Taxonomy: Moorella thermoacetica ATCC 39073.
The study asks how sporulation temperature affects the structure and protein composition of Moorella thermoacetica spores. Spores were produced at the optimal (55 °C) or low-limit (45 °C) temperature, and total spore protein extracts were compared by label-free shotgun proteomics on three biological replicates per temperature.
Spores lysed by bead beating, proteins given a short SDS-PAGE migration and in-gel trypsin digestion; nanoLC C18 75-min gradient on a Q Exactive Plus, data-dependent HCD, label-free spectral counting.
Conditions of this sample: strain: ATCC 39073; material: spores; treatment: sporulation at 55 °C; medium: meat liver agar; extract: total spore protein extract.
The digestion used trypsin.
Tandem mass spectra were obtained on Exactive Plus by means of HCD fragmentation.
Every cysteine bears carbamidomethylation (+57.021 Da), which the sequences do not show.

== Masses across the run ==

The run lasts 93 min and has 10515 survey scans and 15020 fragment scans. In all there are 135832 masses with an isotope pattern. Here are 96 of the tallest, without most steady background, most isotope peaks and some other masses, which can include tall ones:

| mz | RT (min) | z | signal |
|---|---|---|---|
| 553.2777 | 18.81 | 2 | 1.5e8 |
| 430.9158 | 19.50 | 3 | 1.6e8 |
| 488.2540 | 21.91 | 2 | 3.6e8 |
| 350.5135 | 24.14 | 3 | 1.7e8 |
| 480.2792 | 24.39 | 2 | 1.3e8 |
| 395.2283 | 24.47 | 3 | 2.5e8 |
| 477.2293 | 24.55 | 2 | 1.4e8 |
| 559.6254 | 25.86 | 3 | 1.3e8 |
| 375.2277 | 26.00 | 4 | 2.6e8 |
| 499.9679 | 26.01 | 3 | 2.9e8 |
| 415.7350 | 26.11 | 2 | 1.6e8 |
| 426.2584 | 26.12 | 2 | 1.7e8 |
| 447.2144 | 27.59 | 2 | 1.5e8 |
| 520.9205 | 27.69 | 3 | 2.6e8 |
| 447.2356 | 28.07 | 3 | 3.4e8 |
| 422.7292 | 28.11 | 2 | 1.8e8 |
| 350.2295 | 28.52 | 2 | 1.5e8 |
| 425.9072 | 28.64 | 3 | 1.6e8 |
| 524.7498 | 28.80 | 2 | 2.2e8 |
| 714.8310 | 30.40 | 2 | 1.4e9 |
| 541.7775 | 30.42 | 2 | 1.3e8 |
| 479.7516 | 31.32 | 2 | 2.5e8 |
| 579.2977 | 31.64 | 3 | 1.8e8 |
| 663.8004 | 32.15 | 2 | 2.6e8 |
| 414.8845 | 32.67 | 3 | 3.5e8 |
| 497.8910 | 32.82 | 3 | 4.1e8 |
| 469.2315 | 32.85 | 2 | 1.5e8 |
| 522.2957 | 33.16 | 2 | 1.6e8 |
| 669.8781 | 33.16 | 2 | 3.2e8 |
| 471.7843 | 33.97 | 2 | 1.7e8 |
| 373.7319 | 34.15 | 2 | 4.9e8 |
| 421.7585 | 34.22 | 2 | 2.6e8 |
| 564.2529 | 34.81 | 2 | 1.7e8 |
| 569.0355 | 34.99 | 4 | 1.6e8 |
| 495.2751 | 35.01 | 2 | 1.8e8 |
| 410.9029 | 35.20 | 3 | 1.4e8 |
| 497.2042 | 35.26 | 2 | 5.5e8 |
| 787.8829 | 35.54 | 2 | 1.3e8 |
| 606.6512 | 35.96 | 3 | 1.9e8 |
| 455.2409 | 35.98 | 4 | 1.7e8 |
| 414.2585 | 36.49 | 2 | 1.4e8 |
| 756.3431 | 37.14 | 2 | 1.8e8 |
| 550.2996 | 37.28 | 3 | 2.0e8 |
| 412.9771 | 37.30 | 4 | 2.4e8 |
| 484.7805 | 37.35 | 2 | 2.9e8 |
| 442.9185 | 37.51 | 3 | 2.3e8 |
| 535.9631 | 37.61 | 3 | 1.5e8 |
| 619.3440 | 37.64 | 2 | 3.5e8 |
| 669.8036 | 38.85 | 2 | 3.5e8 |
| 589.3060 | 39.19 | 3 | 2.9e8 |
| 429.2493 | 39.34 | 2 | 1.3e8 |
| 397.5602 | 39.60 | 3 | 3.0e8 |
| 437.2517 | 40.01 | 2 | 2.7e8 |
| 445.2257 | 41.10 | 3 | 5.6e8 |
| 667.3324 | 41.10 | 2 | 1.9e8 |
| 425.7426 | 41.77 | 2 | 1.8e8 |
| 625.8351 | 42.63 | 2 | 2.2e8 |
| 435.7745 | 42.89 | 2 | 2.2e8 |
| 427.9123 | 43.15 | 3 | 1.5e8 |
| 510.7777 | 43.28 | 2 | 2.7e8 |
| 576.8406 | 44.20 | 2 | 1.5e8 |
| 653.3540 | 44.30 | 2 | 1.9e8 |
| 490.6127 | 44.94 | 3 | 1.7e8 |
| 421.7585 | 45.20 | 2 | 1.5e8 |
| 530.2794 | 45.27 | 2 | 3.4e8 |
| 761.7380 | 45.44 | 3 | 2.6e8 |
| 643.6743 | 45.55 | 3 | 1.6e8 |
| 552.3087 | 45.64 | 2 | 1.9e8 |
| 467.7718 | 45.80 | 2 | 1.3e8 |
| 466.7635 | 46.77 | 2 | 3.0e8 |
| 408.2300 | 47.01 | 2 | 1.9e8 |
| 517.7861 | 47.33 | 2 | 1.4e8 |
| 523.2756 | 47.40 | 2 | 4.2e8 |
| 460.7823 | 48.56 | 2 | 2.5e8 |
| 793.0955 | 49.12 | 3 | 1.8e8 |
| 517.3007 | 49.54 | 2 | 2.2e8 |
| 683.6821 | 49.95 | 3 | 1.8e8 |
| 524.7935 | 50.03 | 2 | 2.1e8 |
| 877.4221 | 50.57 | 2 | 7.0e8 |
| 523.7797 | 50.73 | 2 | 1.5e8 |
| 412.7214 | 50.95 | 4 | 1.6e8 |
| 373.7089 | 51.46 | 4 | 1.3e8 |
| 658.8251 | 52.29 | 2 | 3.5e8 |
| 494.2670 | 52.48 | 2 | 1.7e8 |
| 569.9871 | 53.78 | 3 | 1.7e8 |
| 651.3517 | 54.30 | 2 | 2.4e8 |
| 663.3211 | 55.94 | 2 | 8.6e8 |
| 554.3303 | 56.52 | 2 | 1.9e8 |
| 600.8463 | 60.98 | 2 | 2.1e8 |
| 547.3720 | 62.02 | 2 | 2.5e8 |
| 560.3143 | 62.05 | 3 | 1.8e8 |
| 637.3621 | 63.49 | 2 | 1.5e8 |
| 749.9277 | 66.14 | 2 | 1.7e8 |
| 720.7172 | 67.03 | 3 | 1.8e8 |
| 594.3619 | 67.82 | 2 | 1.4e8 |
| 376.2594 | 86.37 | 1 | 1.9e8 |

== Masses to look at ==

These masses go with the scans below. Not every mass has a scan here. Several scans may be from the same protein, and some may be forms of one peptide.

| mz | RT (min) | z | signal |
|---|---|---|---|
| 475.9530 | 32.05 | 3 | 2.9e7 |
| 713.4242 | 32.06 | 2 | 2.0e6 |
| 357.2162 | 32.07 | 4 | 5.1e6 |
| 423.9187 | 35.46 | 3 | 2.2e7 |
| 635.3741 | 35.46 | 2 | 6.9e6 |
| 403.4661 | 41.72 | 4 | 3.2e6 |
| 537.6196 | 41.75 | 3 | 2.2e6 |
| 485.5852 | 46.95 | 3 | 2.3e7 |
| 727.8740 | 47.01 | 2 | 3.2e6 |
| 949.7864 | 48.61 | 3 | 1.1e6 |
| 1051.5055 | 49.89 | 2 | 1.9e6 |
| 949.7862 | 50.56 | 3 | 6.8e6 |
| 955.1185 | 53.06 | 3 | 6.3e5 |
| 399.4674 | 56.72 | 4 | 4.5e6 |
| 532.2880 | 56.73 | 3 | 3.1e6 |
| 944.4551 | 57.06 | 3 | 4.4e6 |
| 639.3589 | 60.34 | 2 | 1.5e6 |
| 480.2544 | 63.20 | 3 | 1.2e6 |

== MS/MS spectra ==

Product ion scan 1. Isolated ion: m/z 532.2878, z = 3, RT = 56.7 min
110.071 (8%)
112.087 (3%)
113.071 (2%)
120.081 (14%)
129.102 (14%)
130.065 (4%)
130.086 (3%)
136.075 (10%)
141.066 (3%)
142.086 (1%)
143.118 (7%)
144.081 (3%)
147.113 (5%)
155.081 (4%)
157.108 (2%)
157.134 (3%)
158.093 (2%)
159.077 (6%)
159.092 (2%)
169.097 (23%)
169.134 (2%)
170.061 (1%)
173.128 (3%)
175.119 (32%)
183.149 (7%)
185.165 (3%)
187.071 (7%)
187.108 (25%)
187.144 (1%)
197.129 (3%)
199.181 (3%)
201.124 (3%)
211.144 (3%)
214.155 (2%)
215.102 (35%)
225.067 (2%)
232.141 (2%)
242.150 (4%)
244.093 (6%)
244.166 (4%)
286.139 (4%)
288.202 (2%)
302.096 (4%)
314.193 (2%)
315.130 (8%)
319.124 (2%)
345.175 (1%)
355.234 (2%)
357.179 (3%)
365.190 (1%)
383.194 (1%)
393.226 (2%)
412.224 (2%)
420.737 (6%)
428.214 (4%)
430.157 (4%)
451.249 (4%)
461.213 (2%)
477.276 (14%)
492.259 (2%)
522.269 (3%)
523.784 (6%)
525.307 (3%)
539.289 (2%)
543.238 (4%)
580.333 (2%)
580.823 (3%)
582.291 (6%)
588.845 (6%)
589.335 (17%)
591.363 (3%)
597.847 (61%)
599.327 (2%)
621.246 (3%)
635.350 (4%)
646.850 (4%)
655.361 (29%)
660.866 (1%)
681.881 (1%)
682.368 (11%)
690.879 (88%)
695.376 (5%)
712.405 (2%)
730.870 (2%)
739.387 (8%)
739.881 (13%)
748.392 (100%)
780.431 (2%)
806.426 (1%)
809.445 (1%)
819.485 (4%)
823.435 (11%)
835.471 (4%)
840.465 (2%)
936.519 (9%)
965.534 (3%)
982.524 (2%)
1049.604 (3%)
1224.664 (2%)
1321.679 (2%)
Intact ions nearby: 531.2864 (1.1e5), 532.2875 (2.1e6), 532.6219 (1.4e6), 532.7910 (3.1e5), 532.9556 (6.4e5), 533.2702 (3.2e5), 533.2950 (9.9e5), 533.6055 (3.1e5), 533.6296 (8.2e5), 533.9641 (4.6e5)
Ranking:
#1 VDADQLIQLMHRR: secure, 99%
Matched peaks: 110.071 [imm(H)] | 112.087 [imm(R-NH3)] | 157.108 [y1-H2O] | 158.093 [y1-NH3] | 159.077 [internal-DA-CO] | 175.119 [y1] | 187.071 [internal-DA] | 187.108 [a2] | 214.155 [internal-QL-CO] | 215.102 [b2] | 242.150 [internal-QL] | 244.093 [internal-DQ] | 286.139 [b3] | 302.096 [internal-DAD] | 314.193 [y2-NH3] | 315.130 [internal-ADQ] | 355.234 [internal-QLI] | 357.179 [internal-DQL] | 412.224 [y6-NH3^2+] | 420.737 [y6^2+] | 428.214 [internal-ADQL] | 430.157 [internal-DADQ] | 451.249 [y3-NH3] | 477.276 [y7^2+] | 525.307 [y8-NH3^2+] | 582.291 [y4-NH3] | 589.335 [y9-NH3^2+] | 597.847 [y9^2+] | 646.850 [y10-NH3^2+] | 655.361 [y10^2+] | 681.881 [y11-H2O^2+] | 682.368 [y11-NH3^2+] | 690.879 [y11^2+] | 695.376 [y5-NH3] | 712.405 [y5] | 739.387 [y12-H2O^2+] | 739.881 [y12-NH3^2+] | 748.392 [y12^2+] | 823.435 [y6-NH3] | 840.465 [y6] | 936.519 [y7-NH3] | 1049.604 [y8-NH3]

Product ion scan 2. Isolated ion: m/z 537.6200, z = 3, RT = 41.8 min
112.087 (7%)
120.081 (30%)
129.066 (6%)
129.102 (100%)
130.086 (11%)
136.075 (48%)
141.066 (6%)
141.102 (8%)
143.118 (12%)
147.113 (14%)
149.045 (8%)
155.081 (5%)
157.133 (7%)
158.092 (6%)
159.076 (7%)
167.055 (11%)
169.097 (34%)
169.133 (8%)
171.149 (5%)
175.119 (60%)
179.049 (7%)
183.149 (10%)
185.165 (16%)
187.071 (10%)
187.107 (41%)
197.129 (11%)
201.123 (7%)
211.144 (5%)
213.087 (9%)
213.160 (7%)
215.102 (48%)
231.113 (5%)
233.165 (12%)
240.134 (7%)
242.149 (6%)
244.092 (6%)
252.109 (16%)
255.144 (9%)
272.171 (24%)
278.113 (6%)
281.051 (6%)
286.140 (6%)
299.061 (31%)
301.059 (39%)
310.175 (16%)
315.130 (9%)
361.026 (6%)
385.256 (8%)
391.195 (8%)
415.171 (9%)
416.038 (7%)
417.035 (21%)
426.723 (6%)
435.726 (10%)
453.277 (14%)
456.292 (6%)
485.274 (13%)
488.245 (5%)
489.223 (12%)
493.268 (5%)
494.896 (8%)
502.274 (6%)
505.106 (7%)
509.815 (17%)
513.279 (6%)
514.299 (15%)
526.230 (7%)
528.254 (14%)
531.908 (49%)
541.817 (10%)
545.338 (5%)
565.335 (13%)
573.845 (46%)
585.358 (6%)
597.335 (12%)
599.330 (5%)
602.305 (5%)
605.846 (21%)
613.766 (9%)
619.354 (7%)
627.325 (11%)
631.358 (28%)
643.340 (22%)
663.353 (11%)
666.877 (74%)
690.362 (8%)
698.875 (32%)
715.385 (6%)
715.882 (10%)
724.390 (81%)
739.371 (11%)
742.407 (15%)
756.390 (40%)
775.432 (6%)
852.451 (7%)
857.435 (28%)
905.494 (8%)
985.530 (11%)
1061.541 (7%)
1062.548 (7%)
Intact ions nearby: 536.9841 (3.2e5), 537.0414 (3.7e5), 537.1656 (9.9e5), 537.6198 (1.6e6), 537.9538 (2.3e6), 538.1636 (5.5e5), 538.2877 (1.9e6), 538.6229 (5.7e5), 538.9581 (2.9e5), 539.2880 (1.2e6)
Against scan 1, the neutral mass is about 16.00 Da heavier. Shared peaks include that scan's b2, b3 and y1. Shifted by that mass, divided by the ion's charge: that scan's y7^2+ to 485.274, y9^2+ to 605.846, y10^2+ to 663.353, y11^2+ to 698.875, y12^2+ to 756.390.
Ranking:
#1 VDADQLIQLM(+15.99)HRR: secure, 99%
Matched peaks: 112.087 [imm(R-NH3)] | 158.092 [y1-NH3] | 175.119 [y1] | 187.107 [a2] | 215.102 [b2] | 286.140 [b3] | 453.277 [y7-CH4SO^2+] | 485.274 [y7^2+] | 509.815 [y8-CH4SO^2+] | 541.817 [y8^2+] | 573.845 [y9-CH4SO^2+] | 597.335 [y9-NH3^2+] | 605.846 [y9^2+] | 631.358 [y10-CH4SO^2+] | 663.353 [y10^2+] | 666.877 [y11-CH4SO^2+] | 690.362 [y11-NH3^2+] | 698.875 [y11^2+] | 724.390 [y12-CH4SO^2+] | 756.390 [y12^2+]

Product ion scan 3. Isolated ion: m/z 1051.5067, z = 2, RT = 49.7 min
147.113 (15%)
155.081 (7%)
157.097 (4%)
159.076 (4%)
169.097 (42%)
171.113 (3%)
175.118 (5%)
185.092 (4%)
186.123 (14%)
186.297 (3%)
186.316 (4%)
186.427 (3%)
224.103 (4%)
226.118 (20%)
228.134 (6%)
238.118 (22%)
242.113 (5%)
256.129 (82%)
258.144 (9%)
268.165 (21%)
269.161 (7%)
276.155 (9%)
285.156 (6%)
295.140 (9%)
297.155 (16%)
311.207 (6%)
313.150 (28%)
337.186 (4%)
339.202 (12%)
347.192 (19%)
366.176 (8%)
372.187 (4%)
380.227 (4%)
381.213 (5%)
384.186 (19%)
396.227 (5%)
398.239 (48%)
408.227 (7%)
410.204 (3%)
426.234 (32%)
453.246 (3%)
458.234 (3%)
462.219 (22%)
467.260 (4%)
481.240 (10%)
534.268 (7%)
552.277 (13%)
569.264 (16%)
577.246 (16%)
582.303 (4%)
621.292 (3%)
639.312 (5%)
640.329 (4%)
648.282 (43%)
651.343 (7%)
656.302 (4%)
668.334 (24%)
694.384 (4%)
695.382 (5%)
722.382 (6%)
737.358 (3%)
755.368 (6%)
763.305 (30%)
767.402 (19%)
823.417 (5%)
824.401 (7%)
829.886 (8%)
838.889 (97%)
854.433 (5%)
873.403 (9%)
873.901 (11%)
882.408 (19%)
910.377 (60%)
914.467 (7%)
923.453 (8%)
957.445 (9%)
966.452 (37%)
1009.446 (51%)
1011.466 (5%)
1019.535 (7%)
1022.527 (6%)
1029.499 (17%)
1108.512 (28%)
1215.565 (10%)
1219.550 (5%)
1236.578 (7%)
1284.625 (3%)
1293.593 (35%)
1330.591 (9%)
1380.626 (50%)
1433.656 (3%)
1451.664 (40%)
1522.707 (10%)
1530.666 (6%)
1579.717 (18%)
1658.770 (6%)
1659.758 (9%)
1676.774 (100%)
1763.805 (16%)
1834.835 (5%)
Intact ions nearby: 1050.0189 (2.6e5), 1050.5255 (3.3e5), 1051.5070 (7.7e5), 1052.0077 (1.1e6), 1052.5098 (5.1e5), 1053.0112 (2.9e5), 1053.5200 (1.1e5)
Ranking:
#1 GLPASPGAASGQVVFDADDAEK: secure, 99%
Matched peaks: 147.113 [y1] | 155.081 [internal-PG] | 157.097 [internal-SP-CO] | 159.076 [internal-AS] | 169.097 [internal-PA] | 171.113 [b2] | 185.092 [internal-SP] | 224.103 [internal-SPG-H2O] | 226.118 [internal-PGA] | 228.134 [internal-QV] | 238.118 [internal-PAS-H2O] | 242.113 [internal-SPG] | 256.129 [internal-PAS] | 258.144 [y2-H2O] | 268.165 [b3] | 276.155 [y2] | 285.156 [internal-GQV] | 297.155 [internal-PGAA] | 311.207 [a4] | 313.150 [internal-ASPG] | 339.202 [b4] | 347.192 [y3] | 372.187 [internal-SGQV] | 384.186 [internal-PGAAS] | 398.239 [a5] | 408.227 [b5-H2O] | 410.204 [internal-PASPG] | 426.234 [b5] | 462.219 [y4] | 481.240 [internal-PASPGA] | 577.246 [y5] | 648.282 [y6] | 651.343 [b8] | 694.384 [a9] | 722.382 [b9] | 763.305 [y7] | 829.886 [y17-H2O^2+] | 838.889 [y17^2+] | 873.403 [y18-H2O^2+] | 873.901 [y18-NH3^2+] | 882.408 [y18^2+] | 910.377 [y8] | 957.445 [y20-H2O^2+] | 966.452 [y20^2+] | 1009.446 [y9] | 1108.512 [y10] | 1219.550 [y11-NH3] | 1236.578 [y11] | 1293.593 [y12] | 1380.626 [y13] | 1433.656 [y14-H2O] | 1451.664 [y14] | 1522.707 [y15] | 1579.717 [y16] | 1658.770 [y17-H2O] | 1659.758 [y17-NH3] | 1676.774 [y17] | 1763.805 [y18] | 1834.835 [y19]

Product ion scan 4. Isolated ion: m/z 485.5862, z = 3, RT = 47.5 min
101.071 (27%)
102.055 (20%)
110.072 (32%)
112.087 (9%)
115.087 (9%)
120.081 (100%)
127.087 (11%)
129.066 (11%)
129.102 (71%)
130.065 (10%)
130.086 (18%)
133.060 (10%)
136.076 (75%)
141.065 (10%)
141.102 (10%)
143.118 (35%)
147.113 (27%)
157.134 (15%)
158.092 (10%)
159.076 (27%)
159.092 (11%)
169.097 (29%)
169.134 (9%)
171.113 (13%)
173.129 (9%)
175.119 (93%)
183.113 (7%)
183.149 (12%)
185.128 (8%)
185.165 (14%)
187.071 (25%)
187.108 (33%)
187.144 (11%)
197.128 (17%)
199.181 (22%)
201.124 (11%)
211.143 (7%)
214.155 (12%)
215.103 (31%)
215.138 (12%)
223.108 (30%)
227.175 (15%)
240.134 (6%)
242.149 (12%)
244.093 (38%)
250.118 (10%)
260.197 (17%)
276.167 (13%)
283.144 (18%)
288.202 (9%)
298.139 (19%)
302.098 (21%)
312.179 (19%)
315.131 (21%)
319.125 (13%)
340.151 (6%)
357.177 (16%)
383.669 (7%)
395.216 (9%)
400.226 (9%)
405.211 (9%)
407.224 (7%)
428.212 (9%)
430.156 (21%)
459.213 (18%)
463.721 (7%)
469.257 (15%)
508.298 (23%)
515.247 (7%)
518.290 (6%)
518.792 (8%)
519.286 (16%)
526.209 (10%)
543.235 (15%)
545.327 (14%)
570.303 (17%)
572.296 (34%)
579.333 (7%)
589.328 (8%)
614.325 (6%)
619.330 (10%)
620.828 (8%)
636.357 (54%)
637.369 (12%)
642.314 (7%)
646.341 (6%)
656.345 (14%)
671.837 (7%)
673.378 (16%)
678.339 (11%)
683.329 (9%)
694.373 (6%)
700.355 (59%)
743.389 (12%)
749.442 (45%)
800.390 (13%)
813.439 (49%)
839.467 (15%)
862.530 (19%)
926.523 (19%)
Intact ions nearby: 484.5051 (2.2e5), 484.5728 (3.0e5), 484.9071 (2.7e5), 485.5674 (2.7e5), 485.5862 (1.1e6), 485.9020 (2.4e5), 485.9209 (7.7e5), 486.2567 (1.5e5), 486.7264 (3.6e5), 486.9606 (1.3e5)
Against scan 2, this peptide measures about 156.10 Da lighter. The peaks in common include scan 2's b2 and y1. Moved by the same mass, divided by the ion's charge: scan 2's y7^2+ to 407.224 (y6^2+ here), y11^2+ to 620.828 (y10^2+ here), y12^2+ to 678.339 (y11^2+ here).
Ranking:
#1 VDADQLIQLM(+15.99)HR: secure, 99%
Matched peaks: 101.071 [imm(Q)] | 110.072 [imm(H)] | 112.087 [imm(R-NH3)] | 158.092 [y1-NH3] | 175.119 [y1] | 187.108 [a2] | 215.103 [b2] | 302.098 [internal-DAD] | 312.179 [y2] | 315.131 [internal-ADQ] | 357.177 [internal-DQL] | 395.216 [y3-CH4SO] | 407.224 [y6^2+] | 428.212 [internal-ADQL] | 430.156 [internal-DADQ] | 459.213 [y3] | 508.298 [y4-CH4SO] | 519.286 [y8-NH3^2+] | 572.296 [y4] | 620.828 [y10^2+] | 636.357 [y5-CH4SO] | 642.314 [b6] | 646.341 [y11-CH4SO^2+] | 678.339 [y11^2+] | 683.329 [y5-NH3] | 700.355 [y5] | 749.442 [y6-CH4SO] | 813.439 [y6] | 862.530 [y7-CH4SO] | 926.523 [y7]

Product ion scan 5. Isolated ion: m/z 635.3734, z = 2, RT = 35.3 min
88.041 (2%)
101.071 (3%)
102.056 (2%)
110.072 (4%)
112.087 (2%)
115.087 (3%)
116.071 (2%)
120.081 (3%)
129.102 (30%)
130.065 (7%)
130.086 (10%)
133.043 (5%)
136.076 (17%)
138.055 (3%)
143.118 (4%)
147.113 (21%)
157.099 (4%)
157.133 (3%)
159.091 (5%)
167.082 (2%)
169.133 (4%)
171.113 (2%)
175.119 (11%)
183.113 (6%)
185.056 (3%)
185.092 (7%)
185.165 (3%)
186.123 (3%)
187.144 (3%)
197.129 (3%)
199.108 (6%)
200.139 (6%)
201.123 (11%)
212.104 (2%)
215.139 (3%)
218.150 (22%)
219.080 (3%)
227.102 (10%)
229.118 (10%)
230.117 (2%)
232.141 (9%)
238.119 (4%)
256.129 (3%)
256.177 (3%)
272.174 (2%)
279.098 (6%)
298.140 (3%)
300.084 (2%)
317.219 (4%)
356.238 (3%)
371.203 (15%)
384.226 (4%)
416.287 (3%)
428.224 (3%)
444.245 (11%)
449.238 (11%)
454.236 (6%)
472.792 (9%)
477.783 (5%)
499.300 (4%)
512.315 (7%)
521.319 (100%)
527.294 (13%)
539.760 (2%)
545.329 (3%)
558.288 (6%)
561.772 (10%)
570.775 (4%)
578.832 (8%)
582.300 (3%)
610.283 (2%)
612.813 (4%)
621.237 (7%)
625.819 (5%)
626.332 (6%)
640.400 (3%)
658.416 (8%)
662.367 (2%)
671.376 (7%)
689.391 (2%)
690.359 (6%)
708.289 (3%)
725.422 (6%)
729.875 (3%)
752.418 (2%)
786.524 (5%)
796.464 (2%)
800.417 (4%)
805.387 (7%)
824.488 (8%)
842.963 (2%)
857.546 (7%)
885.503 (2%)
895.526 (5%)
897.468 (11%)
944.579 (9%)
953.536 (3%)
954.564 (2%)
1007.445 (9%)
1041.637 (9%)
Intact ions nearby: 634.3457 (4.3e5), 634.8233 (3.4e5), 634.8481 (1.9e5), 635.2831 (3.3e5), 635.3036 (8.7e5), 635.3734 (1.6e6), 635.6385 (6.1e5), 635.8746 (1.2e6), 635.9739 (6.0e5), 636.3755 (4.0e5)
Ranking:
#1 IDPSAKLEVVAK: secure, 99%
Matched peaks: 102.056 [imm(E)] | 129.102 [y1-H2O] | 130.086 [y1-NH3] | 147.113 [y1] | 200.139 [y2-H2O] | 201.123 [a2] | 218.150 [y2] | 229.118 [b2] | 238.119 [internal-PSA-H2O] | 256.129 [internal-PSA] | 317.219 [y3] | 384.226 [internal-PSAK] | 416.287 [y4] | 472.792 [y9^2+] | 512.315 [y10-H2O^2+] | 521.319 [y10^2+] | 545.329 [y5] | 578.832 [y11^2+] | 640.400 [y6-H2O] | 658.416 [y6] | 725.422 [b7] | 857.546 [y8] | 944.579 [y9] | 953.536 [b9] | 1041.637 [y10]

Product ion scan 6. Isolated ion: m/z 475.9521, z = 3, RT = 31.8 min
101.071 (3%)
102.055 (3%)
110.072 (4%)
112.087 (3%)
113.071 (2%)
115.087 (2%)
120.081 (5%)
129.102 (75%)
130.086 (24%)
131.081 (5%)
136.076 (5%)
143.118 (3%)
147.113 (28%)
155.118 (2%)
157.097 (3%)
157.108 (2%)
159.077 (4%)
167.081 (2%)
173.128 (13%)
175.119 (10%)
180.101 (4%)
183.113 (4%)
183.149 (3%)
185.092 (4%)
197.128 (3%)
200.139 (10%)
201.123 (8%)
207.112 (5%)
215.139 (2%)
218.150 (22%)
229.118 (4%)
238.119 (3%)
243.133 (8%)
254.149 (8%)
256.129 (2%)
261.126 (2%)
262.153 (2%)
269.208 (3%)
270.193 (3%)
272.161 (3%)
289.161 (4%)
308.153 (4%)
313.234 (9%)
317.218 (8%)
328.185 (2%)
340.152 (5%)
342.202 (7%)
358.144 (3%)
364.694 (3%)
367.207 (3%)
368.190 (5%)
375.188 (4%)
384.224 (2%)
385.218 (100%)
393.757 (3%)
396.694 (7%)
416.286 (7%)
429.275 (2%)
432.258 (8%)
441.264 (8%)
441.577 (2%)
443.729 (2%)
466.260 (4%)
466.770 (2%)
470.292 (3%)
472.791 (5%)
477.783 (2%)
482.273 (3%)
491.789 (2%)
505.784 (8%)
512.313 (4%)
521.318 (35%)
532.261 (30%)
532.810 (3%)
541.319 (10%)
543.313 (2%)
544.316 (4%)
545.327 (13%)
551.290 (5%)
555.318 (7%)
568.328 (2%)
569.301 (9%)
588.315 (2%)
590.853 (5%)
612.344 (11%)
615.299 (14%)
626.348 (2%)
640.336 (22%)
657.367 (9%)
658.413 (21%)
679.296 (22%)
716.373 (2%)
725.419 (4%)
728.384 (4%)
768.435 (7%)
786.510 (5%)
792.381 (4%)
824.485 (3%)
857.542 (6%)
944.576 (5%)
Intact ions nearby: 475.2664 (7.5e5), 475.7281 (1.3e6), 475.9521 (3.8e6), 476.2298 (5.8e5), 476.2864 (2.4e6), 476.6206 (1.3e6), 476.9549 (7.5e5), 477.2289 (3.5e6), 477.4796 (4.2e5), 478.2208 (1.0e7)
Relative to scan 5, this peptide measures about 156.10 Da heavier. Recurring here: scan 5's y3, y4, y5, y6, y8, y9, y9^2+ and y10^2+. Moved by the same mass: that scan's b2 to 385.218 (b3 here).
Ranking:
#1 RIDPSAKLEVVAK: secure, 99%
Matched peaks: 102.055 [imm(E)] | 112.087 [imm(R-NH3)] | 129.102 [y1-H2O] | 130.086 [y1-NH3] | 131.081 [internal-SA-CO] | 147.113 [y1] | 157.097 [internal-PS-CO] | 159.077 [internal-SA] | 167.081 [internal-PS-H2O] | 185.092 [internal-PS] | 200.139 [y2-H2O] | 201.123 [y2-NH3] | 215.139 [internal-LE-CO] | 218.150 [y2] | 229.118 [internal-ID] | 238.119 [internal-PSA-H2O] | 243.133 [internal-LE] | 256.129 [internal-PSA] | 270.193 [b2] | 317.218 [y3] | 328.185 [internal-EVV] | 342.202 [internal-LEV] | 367.207 [b3-H2O] | 368.190 [b3-NH3] | 384.224 [internal-PSAK] | 385.218 [b3] | 393.757 [y7^2+] | 416.286 [y4] | 429.275 [y8^2+] | 432.258 [b8-H2O^2+] | 441.264 [b8^2+] | 472.791 [y9^2+] | 482.273 [b4] | 505.784 [b9^2+] | 512.313 [y10-H2O^2+] | 521.318 [y10^2+] | 545.327 [y5] | 551.290 [b5-H2O] | 555.318 [b10^2+] | 569.301 [b5] | 612.344 [a6] | 626.348 [internal-PSAKLE] | 640.336 [b6] | 658.413 [y6] | 768.435 [b7] | 786.510 [y7] | 857.542 [y8] | 944.576 [y9]

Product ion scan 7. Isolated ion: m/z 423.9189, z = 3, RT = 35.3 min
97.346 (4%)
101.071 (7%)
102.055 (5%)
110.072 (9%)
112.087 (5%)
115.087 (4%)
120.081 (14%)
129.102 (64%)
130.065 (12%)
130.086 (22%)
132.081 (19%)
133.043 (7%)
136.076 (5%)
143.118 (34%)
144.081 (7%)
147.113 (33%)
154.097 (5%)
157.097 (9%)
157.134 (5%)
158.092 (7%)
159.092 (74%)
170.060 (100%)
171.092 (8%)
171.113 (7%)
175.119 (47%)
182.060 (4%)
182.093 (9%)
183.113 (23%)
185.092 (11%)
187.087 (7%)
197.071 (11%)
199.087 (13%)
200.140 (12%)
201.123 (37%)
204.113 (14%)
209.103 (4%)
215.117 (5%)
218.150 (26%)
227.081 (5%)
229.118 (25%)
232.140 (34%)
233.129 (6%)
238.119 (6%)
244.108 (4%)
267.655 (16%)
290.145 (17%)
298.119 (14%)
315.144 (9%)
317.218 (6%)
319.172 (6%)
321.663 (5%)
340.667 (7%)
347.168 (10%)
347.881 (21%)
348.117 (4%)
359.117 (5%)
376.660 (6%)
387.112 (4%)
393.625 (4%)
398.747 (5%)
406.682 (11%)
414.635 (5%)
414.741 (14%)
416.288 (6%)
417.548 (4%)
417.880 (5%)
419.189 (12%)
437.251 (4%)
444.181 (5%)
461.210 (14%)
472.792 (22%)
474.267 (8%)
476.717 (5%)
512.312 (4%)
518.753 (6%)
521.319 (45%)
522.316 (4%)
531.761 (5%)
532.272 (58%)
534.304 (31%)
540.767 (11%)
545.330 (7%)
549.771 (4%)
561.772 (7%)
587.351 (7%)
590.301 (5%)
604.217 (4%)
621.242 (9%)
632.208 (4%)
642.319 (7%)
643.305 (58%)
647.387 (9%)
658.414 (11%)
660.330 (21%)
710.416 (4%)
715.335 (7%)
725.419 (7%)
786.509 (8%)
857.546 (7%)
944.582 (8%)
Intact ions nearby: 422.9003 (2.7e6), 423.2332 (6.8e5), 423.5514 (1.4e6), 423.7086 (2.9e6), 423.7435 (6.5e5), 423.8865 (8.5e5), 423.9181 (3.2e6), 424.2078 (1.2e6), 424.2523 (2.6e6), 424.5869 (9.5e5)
The same neutral mass as scan 5, at another charge and at about the same time. Shared peaks include scan 5's y3, y4, y5, y6, y8, y9, y9^2+ and y10^2+.
Ranking:
#1 IDPSAKLEVVAK: secure, 99%
Matched peaks: 102.055 [imm(E)] | 129.102 [y1-H2O] | 130.086 [y1-NH3] | 147.113 [y1] | 200.140 [y2-H2O] | 201.123 [a2] | 218.150 [y2] | 229.118 [b2] | 317.218 [y3] | 347.881 [y10^3+] | 416.288 [y4] | 472.792 [y9^2+] | 512.312 [y10-H2O^2+] | 521.319 [y10^2+] | 545.330 [y5] | 658.414 [y6] | 725.419 [b7] | 786.509 [y7] | 857.546 [y8] | 944.582 [y9]

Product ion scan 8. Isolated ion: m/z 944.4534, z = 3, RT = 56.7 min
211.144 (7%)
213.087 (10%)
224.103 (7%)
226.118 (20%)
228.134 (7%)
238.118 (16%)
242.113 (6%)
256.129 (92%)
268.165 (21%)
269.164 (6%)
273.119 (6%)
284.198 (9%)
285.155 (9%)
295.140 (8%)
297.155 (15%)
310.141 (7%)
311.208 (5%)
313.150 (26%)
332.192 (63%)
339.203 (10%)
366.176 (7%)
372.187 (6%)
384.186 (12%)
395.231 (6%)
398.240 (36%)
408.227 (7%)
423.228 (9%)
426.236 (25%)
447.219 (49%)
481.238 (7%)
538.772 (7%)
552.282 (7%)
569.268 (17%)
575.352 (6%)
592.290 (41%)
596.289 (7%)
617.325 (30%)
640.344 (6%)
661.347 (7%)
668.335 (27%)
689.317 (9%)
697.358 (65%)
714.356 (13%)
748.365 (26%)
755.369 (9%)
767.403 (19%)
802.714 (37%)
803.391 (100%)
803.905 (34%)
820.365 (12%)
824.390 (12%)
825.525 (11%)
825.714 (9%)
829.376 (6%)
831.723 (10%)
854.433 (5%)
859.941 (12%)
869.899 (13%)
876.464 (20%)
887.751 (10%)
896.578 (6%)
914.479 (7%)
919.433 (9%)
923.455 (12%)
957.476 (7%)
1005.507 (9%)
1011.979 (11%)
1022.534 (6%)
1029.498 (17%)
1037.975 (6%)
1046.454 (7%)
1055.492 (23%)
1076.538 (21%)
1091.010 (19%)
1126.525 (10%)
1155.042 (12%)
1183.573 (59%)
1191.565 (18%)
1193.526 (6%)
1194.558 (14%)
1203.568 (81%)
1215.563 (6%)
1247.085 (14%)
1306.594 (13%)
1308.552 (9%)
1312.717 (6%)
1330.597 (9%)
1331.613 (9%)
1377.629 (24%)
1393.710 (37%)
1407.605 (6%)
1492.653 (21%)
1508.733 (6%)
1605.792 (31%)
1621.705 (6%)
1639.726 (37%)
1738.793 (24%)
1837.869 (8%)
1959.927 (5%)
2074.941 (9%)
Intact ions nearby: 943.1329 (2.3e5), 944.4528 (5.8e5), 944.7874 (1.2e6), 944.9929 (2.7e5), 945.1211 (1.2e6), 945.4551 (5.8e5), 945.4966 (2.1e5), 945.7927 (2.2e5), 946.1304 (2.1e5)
Relative to scan 3, the neutral mass is about 729.34 Da heavier. Shared peaks include that scan's b3, b4 and b5. Moved by the same mass: that scan's y1 to 876.464 (y8 here), y2 to 1005.507 (y9 here), y3 to 1076.538 (y10 here), y4 to 1191.565 (y11 here), y5 to 1306.594 (y12 here).
Ranking:
#1 GLPASPGAASGQVVFDADDAEKMGLDGQK: secure, 99%
Matched peaks: 224.103 [internal-SPG-H2O] | 226.118 [internal-PGA] | 238.118 [internal-PAS-H2O] | 242.113 [internal-SPG] | 256.129 [internal-PAS] | 268.165 [b3] | 273.119 [internal-SGQ] | 285.155 [internal-GQV] | 297.155 [internal-PGAA] | 311.208 [a4] | 313.150 [internal-ASPG] | 332.192 [y3] | 339.203 [b4] | 366.176 [y7-NH3^2+] | 372.187 [internal-SGQV] | 384.186 [internal-PGAAS] | 398.240 [a5] | 408.227 [b5-H2O] | 426.236 [b5] | 447.219 [y4] | 481.238 [internal-PASPGA] | 538.772 [y10^2+] | 596.289 [y11^2+] | 617.325 [y6] | 689.317 [y13^2+] | 748.365 [y7] | 820.365 [y15^2+] | 869.899 [y16^2+] | 876.464 [y8] | 887.751 [y27^3+] | 919.433 [y17^2+] | 1005.507 [y9] | 1011.979 [y19^2+] | 1055.492 [y20^2+] | 1076.538 [y10] | 1091.010 [y21^2+] | 1126.525 [y22^2+] | 1155.042 [y23^2+] | 1191.565 [y11] | 1194.558 [y24-H2O^2+] | 1203.568 [y24^2+] | 1247.085 [y25^2+] | 1306.594 [y12] | 1377.629 [y13] | 1492.653 [y14] | 1508.733 [b17-NH3] | 1621.705 [y15-H2O] | 1639.726 [y15] | 1738.793 [y16] | 1837.869 [y17]

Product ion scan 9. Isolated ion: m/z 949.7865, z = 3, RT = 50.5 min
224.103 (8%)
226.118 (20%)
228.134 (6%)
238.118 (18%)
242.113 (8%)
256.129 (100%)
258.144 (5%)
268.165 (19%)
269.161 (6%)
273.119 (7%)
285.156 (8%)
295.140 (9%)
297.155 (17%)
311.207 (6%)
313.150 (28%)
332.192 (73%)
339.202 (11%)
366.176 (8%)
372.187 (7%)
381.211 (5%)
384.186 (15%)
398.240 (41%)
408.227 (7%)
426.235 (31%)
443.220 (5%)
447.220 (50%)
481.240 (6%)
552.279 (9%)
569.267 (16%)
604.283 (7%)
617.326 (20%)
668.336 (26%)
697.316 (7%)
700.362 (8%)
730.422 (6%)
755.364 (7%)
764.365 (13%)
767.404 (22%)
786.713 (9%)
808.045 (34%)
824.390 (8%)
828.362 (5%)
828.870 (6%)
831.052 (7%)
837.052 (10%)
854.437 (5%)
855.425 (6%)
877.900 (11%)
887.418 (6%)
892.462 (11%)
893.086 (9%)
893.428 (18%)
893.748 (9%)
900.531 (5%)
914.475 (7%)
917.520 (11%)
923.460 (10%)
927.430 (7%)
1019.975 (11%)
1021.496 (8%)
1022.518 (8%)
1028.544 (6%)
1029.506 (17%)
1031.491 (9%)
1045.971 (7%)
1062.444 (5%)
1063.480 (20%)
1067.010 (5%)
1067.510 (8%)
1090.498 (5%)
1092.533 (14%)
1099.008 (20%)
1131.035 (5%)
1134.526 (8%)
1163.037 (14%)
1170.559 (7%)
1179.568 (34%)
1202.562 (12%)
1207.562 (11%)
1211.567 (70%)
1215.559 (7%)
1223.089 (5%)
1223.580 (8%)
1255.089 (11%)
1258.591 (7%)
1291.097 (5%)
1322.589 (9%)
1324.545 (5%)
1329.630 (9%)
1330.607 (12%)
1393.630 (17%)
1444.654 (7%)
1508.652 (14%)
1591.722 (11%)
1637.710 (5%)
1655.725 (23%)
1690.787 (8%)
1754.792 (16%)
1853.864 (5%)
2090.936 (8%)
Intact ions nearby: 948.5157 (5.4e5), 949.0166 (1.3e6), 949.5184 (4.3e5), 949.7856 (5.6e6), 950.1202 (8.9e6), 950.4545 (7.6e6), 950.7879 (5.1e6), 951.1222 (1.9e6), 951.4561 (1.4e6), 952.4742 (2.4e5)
Compared with scan 8, this peptide measures about 16.00 Da heavier. The peaks in common include that scan's b3, b4, b5, y3, y4 and y6. Moved by the same mass: scan 8's y7 to 764.365, y8 to 892.462, y9 to 1021.496, y10 to 1092.533, y11 to 1207.562.
Ranking:
#1 GLPASPGAASGQVVFDADDAEKM(+15.99)GLDGQK: secure, 99%
Matched peaks: 224.103 [internal-SPG-H2O] | 226.118 [internal-PGA] | 228.134 [internal-QV] | 238.118 [internal-PAS-H2O] | 242.113 [internal-SPG] | 256.129 [internal-PAS] | 258.144 [y2-NH3] | 268.165 [b3] | 273.119 [internal-SGQ] | 285.156 [internal-GQV] | 297.155 [internal-PGAA] | 311.207 [a4] | 313.150 [internal-ASPG] | 332.192 [y3] | 339.202 [b4] | 372.187 [internal-SGQV] | 384.186 [internal-PGAAS] | 398.240 [a5] | 408.227 [b5-H2O] | 426.235 [b5] | 447.220 [y4] | 481.240 [internal-PASPGA] | 604.283 [y11^2+] | 617.326 [y6] | 697.316 [y13^2+] | 700.362 [y7-CH4SO] | 764.365 [y7] | 828.362 [y15^2+] | 828.870 [y15^2+ isotope] | 877.900 [y16^2+] | 892.462 [y8] | 893.086 [y27^3+] | 893.428 [y27^3+ isotope] | 927.430 [y17^2+] | 1019.975 [y19^2+] | 1021.496 [y9] | 1028.544 [y10-CH4SO] | 1031.491 [y20-CH4SO^2+] | 1063.480 [y20^2+] | 1067.010 [y21-CH4SO^2+] | 1067.510 [y21-CH4SO^2+ isotope] | 1090.498 [y21-NH3^2+] | 1092.533 [y10] | 1099.008 [y21^2+] | 1131.035 [y23-CH4SO^2+] | 1134.526 [y22^2+] | 1163.037 [y23^2+] | 1179.568 [y24-CH4SO^2+] | 1202.562 [y24-H2O^2+] | 1207.562 [y11] | 1211.567 [y24^2+] | 1255.089 [y25^2+] | 1258.591 [b26^2+] | 1322.589 [y12] | 1329.630 [y13-CH4SO] | 1330.607 [y27-NH3^2+] | 1393.630 [y13] | 1444.654 [y14-CH4SO] | 1508.652 [y14] | 1591.722 [y15-CH4SO] | 1637.710 [y15-H2O] | 1655.725 [y15] | 1690.787 [y16-CH4SO] | 1754.792 [y16] | 1853.864 [y17]

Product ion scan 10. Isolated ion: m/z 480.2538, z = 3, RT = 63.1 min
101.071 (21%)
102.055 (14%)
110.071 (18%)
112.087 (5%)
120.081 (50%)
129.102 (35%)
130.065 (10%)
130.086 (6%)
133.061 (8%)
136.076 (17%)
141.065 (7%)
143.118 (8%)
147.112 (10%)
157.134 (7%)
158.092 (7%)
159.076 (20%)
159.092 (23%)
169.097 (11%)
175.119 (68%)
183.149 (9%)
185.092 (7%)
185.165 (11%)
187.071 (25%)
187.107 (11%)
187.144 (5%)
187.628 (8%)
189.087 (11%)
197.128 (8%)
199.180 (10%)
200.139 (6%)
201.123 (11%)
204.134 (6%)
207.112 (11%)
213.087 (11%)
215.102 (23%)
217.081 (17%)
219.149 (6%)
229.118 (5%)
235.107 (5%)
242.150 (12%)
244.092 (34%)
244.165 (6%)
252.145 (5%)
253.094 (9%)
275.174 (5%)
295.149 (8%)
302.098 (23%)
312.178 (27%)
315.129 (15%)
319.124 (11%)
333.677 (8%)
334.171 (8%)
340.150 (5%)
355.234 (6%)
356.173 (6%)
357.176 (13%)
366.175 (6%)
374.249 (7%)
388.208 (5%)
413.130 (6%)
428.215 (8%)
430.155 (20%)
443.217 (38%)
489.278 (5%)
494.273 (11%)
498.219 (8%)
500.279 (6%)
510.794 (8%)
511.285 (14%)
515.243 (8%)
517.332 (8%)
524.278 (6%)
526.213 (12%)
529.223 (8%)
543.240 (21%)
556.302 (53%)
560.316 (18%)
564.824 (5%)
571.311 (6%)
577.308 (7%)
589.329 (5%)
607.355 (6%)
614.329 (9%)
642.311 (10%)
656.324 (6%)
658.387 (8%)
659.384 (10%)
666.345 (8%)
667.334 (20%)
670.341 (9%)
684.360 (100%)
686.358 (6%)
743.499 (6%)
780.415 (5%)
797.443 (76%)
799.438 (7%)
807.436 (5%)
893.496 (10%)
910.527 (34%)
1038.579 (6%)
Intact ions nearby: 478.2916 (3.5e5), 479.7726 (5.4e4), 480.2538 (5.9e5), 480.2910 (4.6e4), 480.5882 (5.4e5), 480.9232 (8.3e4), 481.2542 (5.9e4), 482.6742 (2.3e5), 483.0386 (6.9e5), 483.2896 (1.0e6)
Relative to scan 4, this peptide measures about 16.00 Da lighter. Shared peaks include scan 4's b2, b6, y1 and y2. Moved by the same mass: that scan's y3 to 443.217, y4 to 556.302, y5 to 684.360, y6 to 797.443, y7 to 910.527.
Ranking:
#1 VDADQLIQLMHR: secure, 99%
Matched peaks: 101.071 [imm(Q)] | 110.071 [imm(H)] | 112.087 [imm(R-NH3)] | 158.092 [y1-NH3] | 159.076 [internal-DA-CO] | 175.119 [y1] | 187.071 [internal-DA] | 187.107 [a2] | 215.102 [b2] | 242.150 [internal-QL] | 244.092 [internal-DQ] | 295.149 [y2-NH3] | 302.098 [internal-DAD] | 312.178 [y2] | 315.129 [internal-ADQ] | 334.171 [y5-NH3^2+] | 355.234 [internal-QLI] | 357.176 [internal-DQL] | 428.215 [internal-ADQL] | 430.155 [internal-DADQ] | 443.217 [y3] | 511.285 [y8-NH3^2+] | 529.223 [b5] | 556.302 [y4] | 577.308 [y9^2+] | 642.311 [b6] | 667.334 [y5-NH3] | 670.341 [y11^2+] | 684.360 [y5] | 780.415 [y6-NH3] | 797.443 [y6] | 893.496 [y7-NH3] | 910.527 [y7] | 1038.579 [y8]

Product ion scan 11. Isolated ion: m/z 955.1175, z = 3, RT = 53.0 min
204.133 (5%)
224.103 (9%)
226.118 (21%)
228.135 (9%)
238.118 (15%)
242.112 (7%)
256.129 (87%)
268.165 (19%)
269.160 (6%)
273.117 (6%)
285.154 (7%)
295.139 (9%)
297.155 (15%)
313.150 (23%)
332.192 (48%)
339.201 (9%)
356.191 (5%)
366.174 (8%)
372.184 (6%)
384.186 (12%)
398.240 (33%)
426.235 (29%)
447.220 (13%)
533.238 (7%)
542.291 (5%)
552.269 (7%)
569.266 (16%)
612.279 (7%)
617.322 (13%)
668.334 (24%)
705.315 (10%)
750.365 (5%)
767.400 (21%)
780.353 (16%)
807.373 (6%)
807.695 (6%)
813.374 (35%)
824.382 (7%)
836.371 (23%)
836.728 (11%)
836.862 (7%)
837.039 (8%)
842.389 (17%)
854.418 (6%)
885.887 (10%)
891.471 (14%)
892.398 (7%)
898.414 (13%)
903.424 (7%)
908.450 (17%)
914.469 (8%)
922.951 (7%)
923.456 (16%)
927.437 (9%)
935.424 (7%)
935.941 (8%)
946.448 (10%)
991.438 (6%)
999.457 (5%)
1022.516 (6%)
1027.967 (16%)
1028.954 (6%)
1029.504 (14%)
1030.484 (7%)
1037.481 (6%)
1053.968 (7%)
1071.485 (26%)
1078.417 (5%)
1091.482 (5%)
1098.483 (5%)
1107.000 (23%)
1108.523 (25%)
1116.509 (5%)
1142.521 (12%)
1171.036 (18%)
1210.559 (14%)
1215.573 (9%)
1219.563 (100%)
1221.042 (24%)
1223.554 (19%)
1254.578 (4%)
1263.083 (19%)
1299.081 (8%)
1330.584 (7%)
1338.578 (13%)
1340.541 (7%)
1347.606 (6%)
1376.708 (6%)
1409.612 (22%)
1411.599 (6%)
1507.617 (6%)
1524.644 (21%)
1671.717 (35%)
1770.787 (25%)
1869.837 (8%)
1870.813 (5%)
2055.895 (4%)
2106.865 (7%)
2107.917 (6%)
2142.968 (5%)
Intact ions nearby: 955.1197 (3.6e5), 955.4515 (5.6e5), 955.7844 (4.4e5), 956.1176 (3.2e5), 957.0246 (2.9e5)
Compared with scan 8, the neutral mass is about 31.99 Da heavier. Recurring here: scan 8's b3, b4, b5, y3, y4 and y6. Shifted by that mass: scan 8's y7 to 780.353, y8 to 908.450, y9 to 1037.481, y10 to 1108.523, y11 to 1223.554.
Ranking:
#1 GLPASPGAASGQVVFDADDAEKM(+31.99)GLDGQK: probable, 90%
Matched peaks: 224.103 [internal-SPG-H2O] | 226.118 [internal-PGA] | 228.135 [internal-QV] | 238.118 [internal-PAS-H2O] | 242.112 [internal-SPG] | 256.129 [internal-PAS] | 268.165 [b3] | 273.117 [internal-SGQ] | 285.154 [internal-GQV] | 297.155 [internal-PGAA] | 313.150 [internal-ASPG] | 332.192 [y3] | 339.201 [b4] | 372.184 [internal-SGQV] | 384.186 [internal-PGAAS] | 398.240 [a5] | 426.235 [b5] | 447.220 [y4] | 542.291 [y5-H2O] | 612.279 [y11^2+] | 617.322 [y6] | 705.315 [y13^2+] | 780.353 [y7] | 836.371 [y15^2+] | 885.887 [y16^2+] | 898.414 [y27^3+] | 908.450 [y8] | 935.424 [y17^2+] | 999.457 [y18^2+] | 1027.967 [y19^2+] | 1037.481 [y9] | 1071.485 [y20^2+] | 1091.482 [y10-NH3] | 1098.483 [y21-NH3^2+] | 1107.000 [y21^2+] | 1108.523 [y10] | 1142.521 [y22^2+] | 1171.036 [y23^2+] | 1210.559 [y24-H2O^2+] | 1219.563 [y24^2+] | 1223.554 [y11] | 1254.578 [y25-NH3^2+] | 1263.083 [y25^2+] | 1338.578 [y12] | 1409.612 [y13] | 1507.617 [y14-NH3] | 1524.644 [y14] | 1671.717 [y15] | 1770.787 [y16] | 1869.837 [y17]

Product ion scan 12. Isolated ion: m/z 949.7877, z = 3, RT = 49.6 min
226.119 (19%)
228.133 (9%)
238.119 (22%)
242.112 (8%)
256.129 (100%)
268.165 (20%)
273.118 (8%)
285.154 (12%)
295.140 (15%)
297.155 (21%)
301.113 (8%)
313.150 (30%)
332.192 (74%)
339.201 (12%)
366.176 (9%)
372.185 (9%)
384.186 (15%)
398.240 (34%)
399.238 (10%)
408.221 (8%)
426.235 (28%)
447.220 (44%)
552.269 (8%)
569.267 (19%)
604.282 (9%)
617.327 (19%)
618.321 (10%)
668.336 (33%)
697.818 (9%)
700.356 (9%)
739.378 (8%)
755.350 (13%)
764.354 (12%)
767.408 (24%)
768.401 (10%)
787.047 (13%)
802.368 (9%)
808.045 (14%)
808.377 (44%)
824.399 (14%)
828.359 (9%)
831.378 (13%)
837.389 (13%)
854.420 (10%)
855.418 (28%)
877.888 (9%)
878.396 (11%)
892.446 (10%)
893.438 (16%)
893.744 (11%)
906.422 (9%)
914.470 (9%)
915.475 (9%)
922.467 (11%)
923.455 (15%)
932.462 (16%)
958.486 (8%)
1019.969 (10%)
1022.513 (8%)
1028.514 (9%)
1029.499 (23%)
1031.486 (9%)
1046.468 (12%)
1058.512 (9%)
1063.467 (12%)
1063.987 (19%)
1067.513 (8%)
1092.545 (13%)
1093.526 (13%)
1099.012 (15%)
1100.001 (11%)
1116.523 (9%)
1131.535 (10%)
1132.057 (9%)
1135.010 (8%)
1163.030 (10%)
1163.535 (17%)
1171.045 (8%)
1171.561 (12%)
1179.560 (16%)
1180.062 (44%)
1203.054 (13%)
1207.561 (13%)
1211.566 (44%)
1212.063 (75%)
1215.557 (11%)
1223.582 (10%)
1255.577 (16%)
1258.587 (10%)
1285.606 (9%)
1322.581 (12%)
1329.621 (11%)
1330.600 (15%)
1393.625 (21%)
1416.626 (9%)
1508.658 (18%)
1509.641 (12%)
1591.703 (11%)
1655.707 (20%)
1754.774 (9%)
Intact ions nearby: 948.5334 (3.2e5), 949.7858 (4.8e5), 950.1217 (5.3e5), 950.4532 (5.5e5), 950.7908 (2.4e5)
The same precursor as scan 9. Recurring here: that scan's y15, y15^2+, y16, y16^2+, y19^2+, y21^2+, y23^2+ and y24^2+.
Ranking:
#1 GLPASPGAASGQVVFDADDAEKM(+15.99)GLDGQK: secure, 99%
Matched peaks: 226.119 [internal-PGA] | 238.119 [internal-PAS-H2O] | 242.112 [internal-SPG] | 256.129 [internal-PAS] | 268.165 [b3] | 273.118 [internal-SGQ] | 285.154 [internal-GQV] | 297.155 [internal-PGAA] | 301.113 [internal-DGQ] | 313.150 [internal-ASPG] | 332.192 [y3] | 339.201 [b4] | 372.185 [internal-SGQV] | 384.186 [internal-PGAAS] | 398.240 [a5] | 408.221 [b5-H2O] | 426.235 [b5] | 447.220 [y4] | 604.282 [y11^2+] | 617.327 [y6] | 764.354 [y7] | 828.359 [y15^2+] | 877.888 [y16^2+] | 878.396 [y16^2+ isotope] | 892.446 [y8] | 1019.969 [y19^2+] | 1092.545 [y10] | 1099.012 [y21^2+] | 1163.030 [y23^2+] | 1163.535 [y23^2+ isotope] | 1179.560 [y24-CH4SO^2+] | 1180.062 [y24-CH4SO^2+ isotope] | 1203.054 [y24-NH3^2+] | 1207.561 [y11] | 1211.566 [y24^2+] | 1212.063 [y24^2+ isotope] | 1258.587 [b26^2+] | 1322.581 [y12] | 1329.621 [y13-CH4SO] | 1330.600 [y27-NH3^2+] | 1393.625 [y13] | 1508.658 [y14] | 1655.707 [y15] | 1754.774 [y16]

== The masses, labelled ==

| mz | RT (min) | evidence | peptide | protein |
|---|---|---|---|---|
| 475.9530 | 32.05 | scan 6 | RIDPSAKLEVVAK | Pyruvate, phosphate dikinase (Q2RKV2) |
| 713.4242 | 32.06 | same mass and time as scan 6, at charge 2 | RIDPSAKLEVVAK | Pyruvate, phosphate dikinase (Q2RKV2) |
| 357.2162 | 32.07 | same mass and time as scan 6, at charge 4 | RIDPSAKLEVVAK | Pyruvate, phosphate dikinase (Q2RKV2) |
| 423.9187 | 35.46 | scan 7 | IDPSAKLEVVAK | Pyruvate, phosphate dikinase (Q2RKV2) |
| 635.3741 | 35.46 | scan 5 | IDPSAKLEVVAK | Pyruvate, phosphate dikinase (Q2RKV2) |
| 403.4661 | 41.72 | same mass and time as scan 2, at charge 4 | VDADQLIQLM(+15.99)HRR | Pyruvate, phosphate dikinase (Q2RKV2) |
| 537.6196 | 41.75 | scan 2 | VDADQLIQLM(+15.99)HRR | Pyruvate, phosphate dikinase (Q2RKV2) |
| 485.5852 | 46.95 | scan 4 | VDADQLIQLM(+15.99)HR | Pyruvate, phosphate dikinase (Q2RKV2) |
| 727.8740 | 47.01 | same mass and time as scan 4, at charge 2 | VDADQLIQLM(+15.99)HR | Pyruvate, phosphate dikinase (Q2RKV2) |
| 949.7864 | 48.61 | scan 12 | GLPASPGAASGQVVFDADDAEKM(+15.99)GLDGQK | Pyruvate, phosphate dikinase (Q2RKV2) |
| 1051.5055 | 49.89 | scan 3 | GLPASPGAASGQVVFDADDAEK | Pyruvate, phosphate dikinase (Q2RKV2) |
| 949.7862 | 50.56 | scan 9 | GLPASPGAASGQVVFDADDAEKM(+15.99)GLDGQK | Pyruvate, phosphate dikinase (Q2RKV2) |
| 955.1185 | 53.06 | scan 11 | GLPASPGAASGQVVFDADDAEKM(+31.99)GLDGQK | Pyruvate, phosphate dikinase (Q2RKV2) |
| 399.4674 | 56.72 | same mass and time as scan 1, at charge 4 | VDADQLIQLMHRR | Pyruvate, phosphate dikinase (Q2RKV2) |
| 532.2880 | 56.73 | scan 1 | VDADQLIQLMHRR | Pyruvate, phosphate dikinase (Q2RKV2) |
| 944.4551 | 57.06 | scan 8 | GLPASPGAASGQVVFDADDAEKMGLDGQK | Pyruvate, phosphate dikinase (Q2RKV2) |
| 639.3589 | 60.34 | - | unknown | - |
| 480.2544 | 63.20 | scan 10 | VDADQLIQLMHR | Pyruvate, phosphate dikinase (Q2RKV2) |

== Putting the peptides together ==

- Scans 1, 2, 3, 4, 5, 6, 7, 8, 9, 10, 11 and 12: 6 peptides of Pyruvate, phosphate dikinase (Moth_0607, Q2RKV2). These scans cover residues 369-422 of its 884 residues.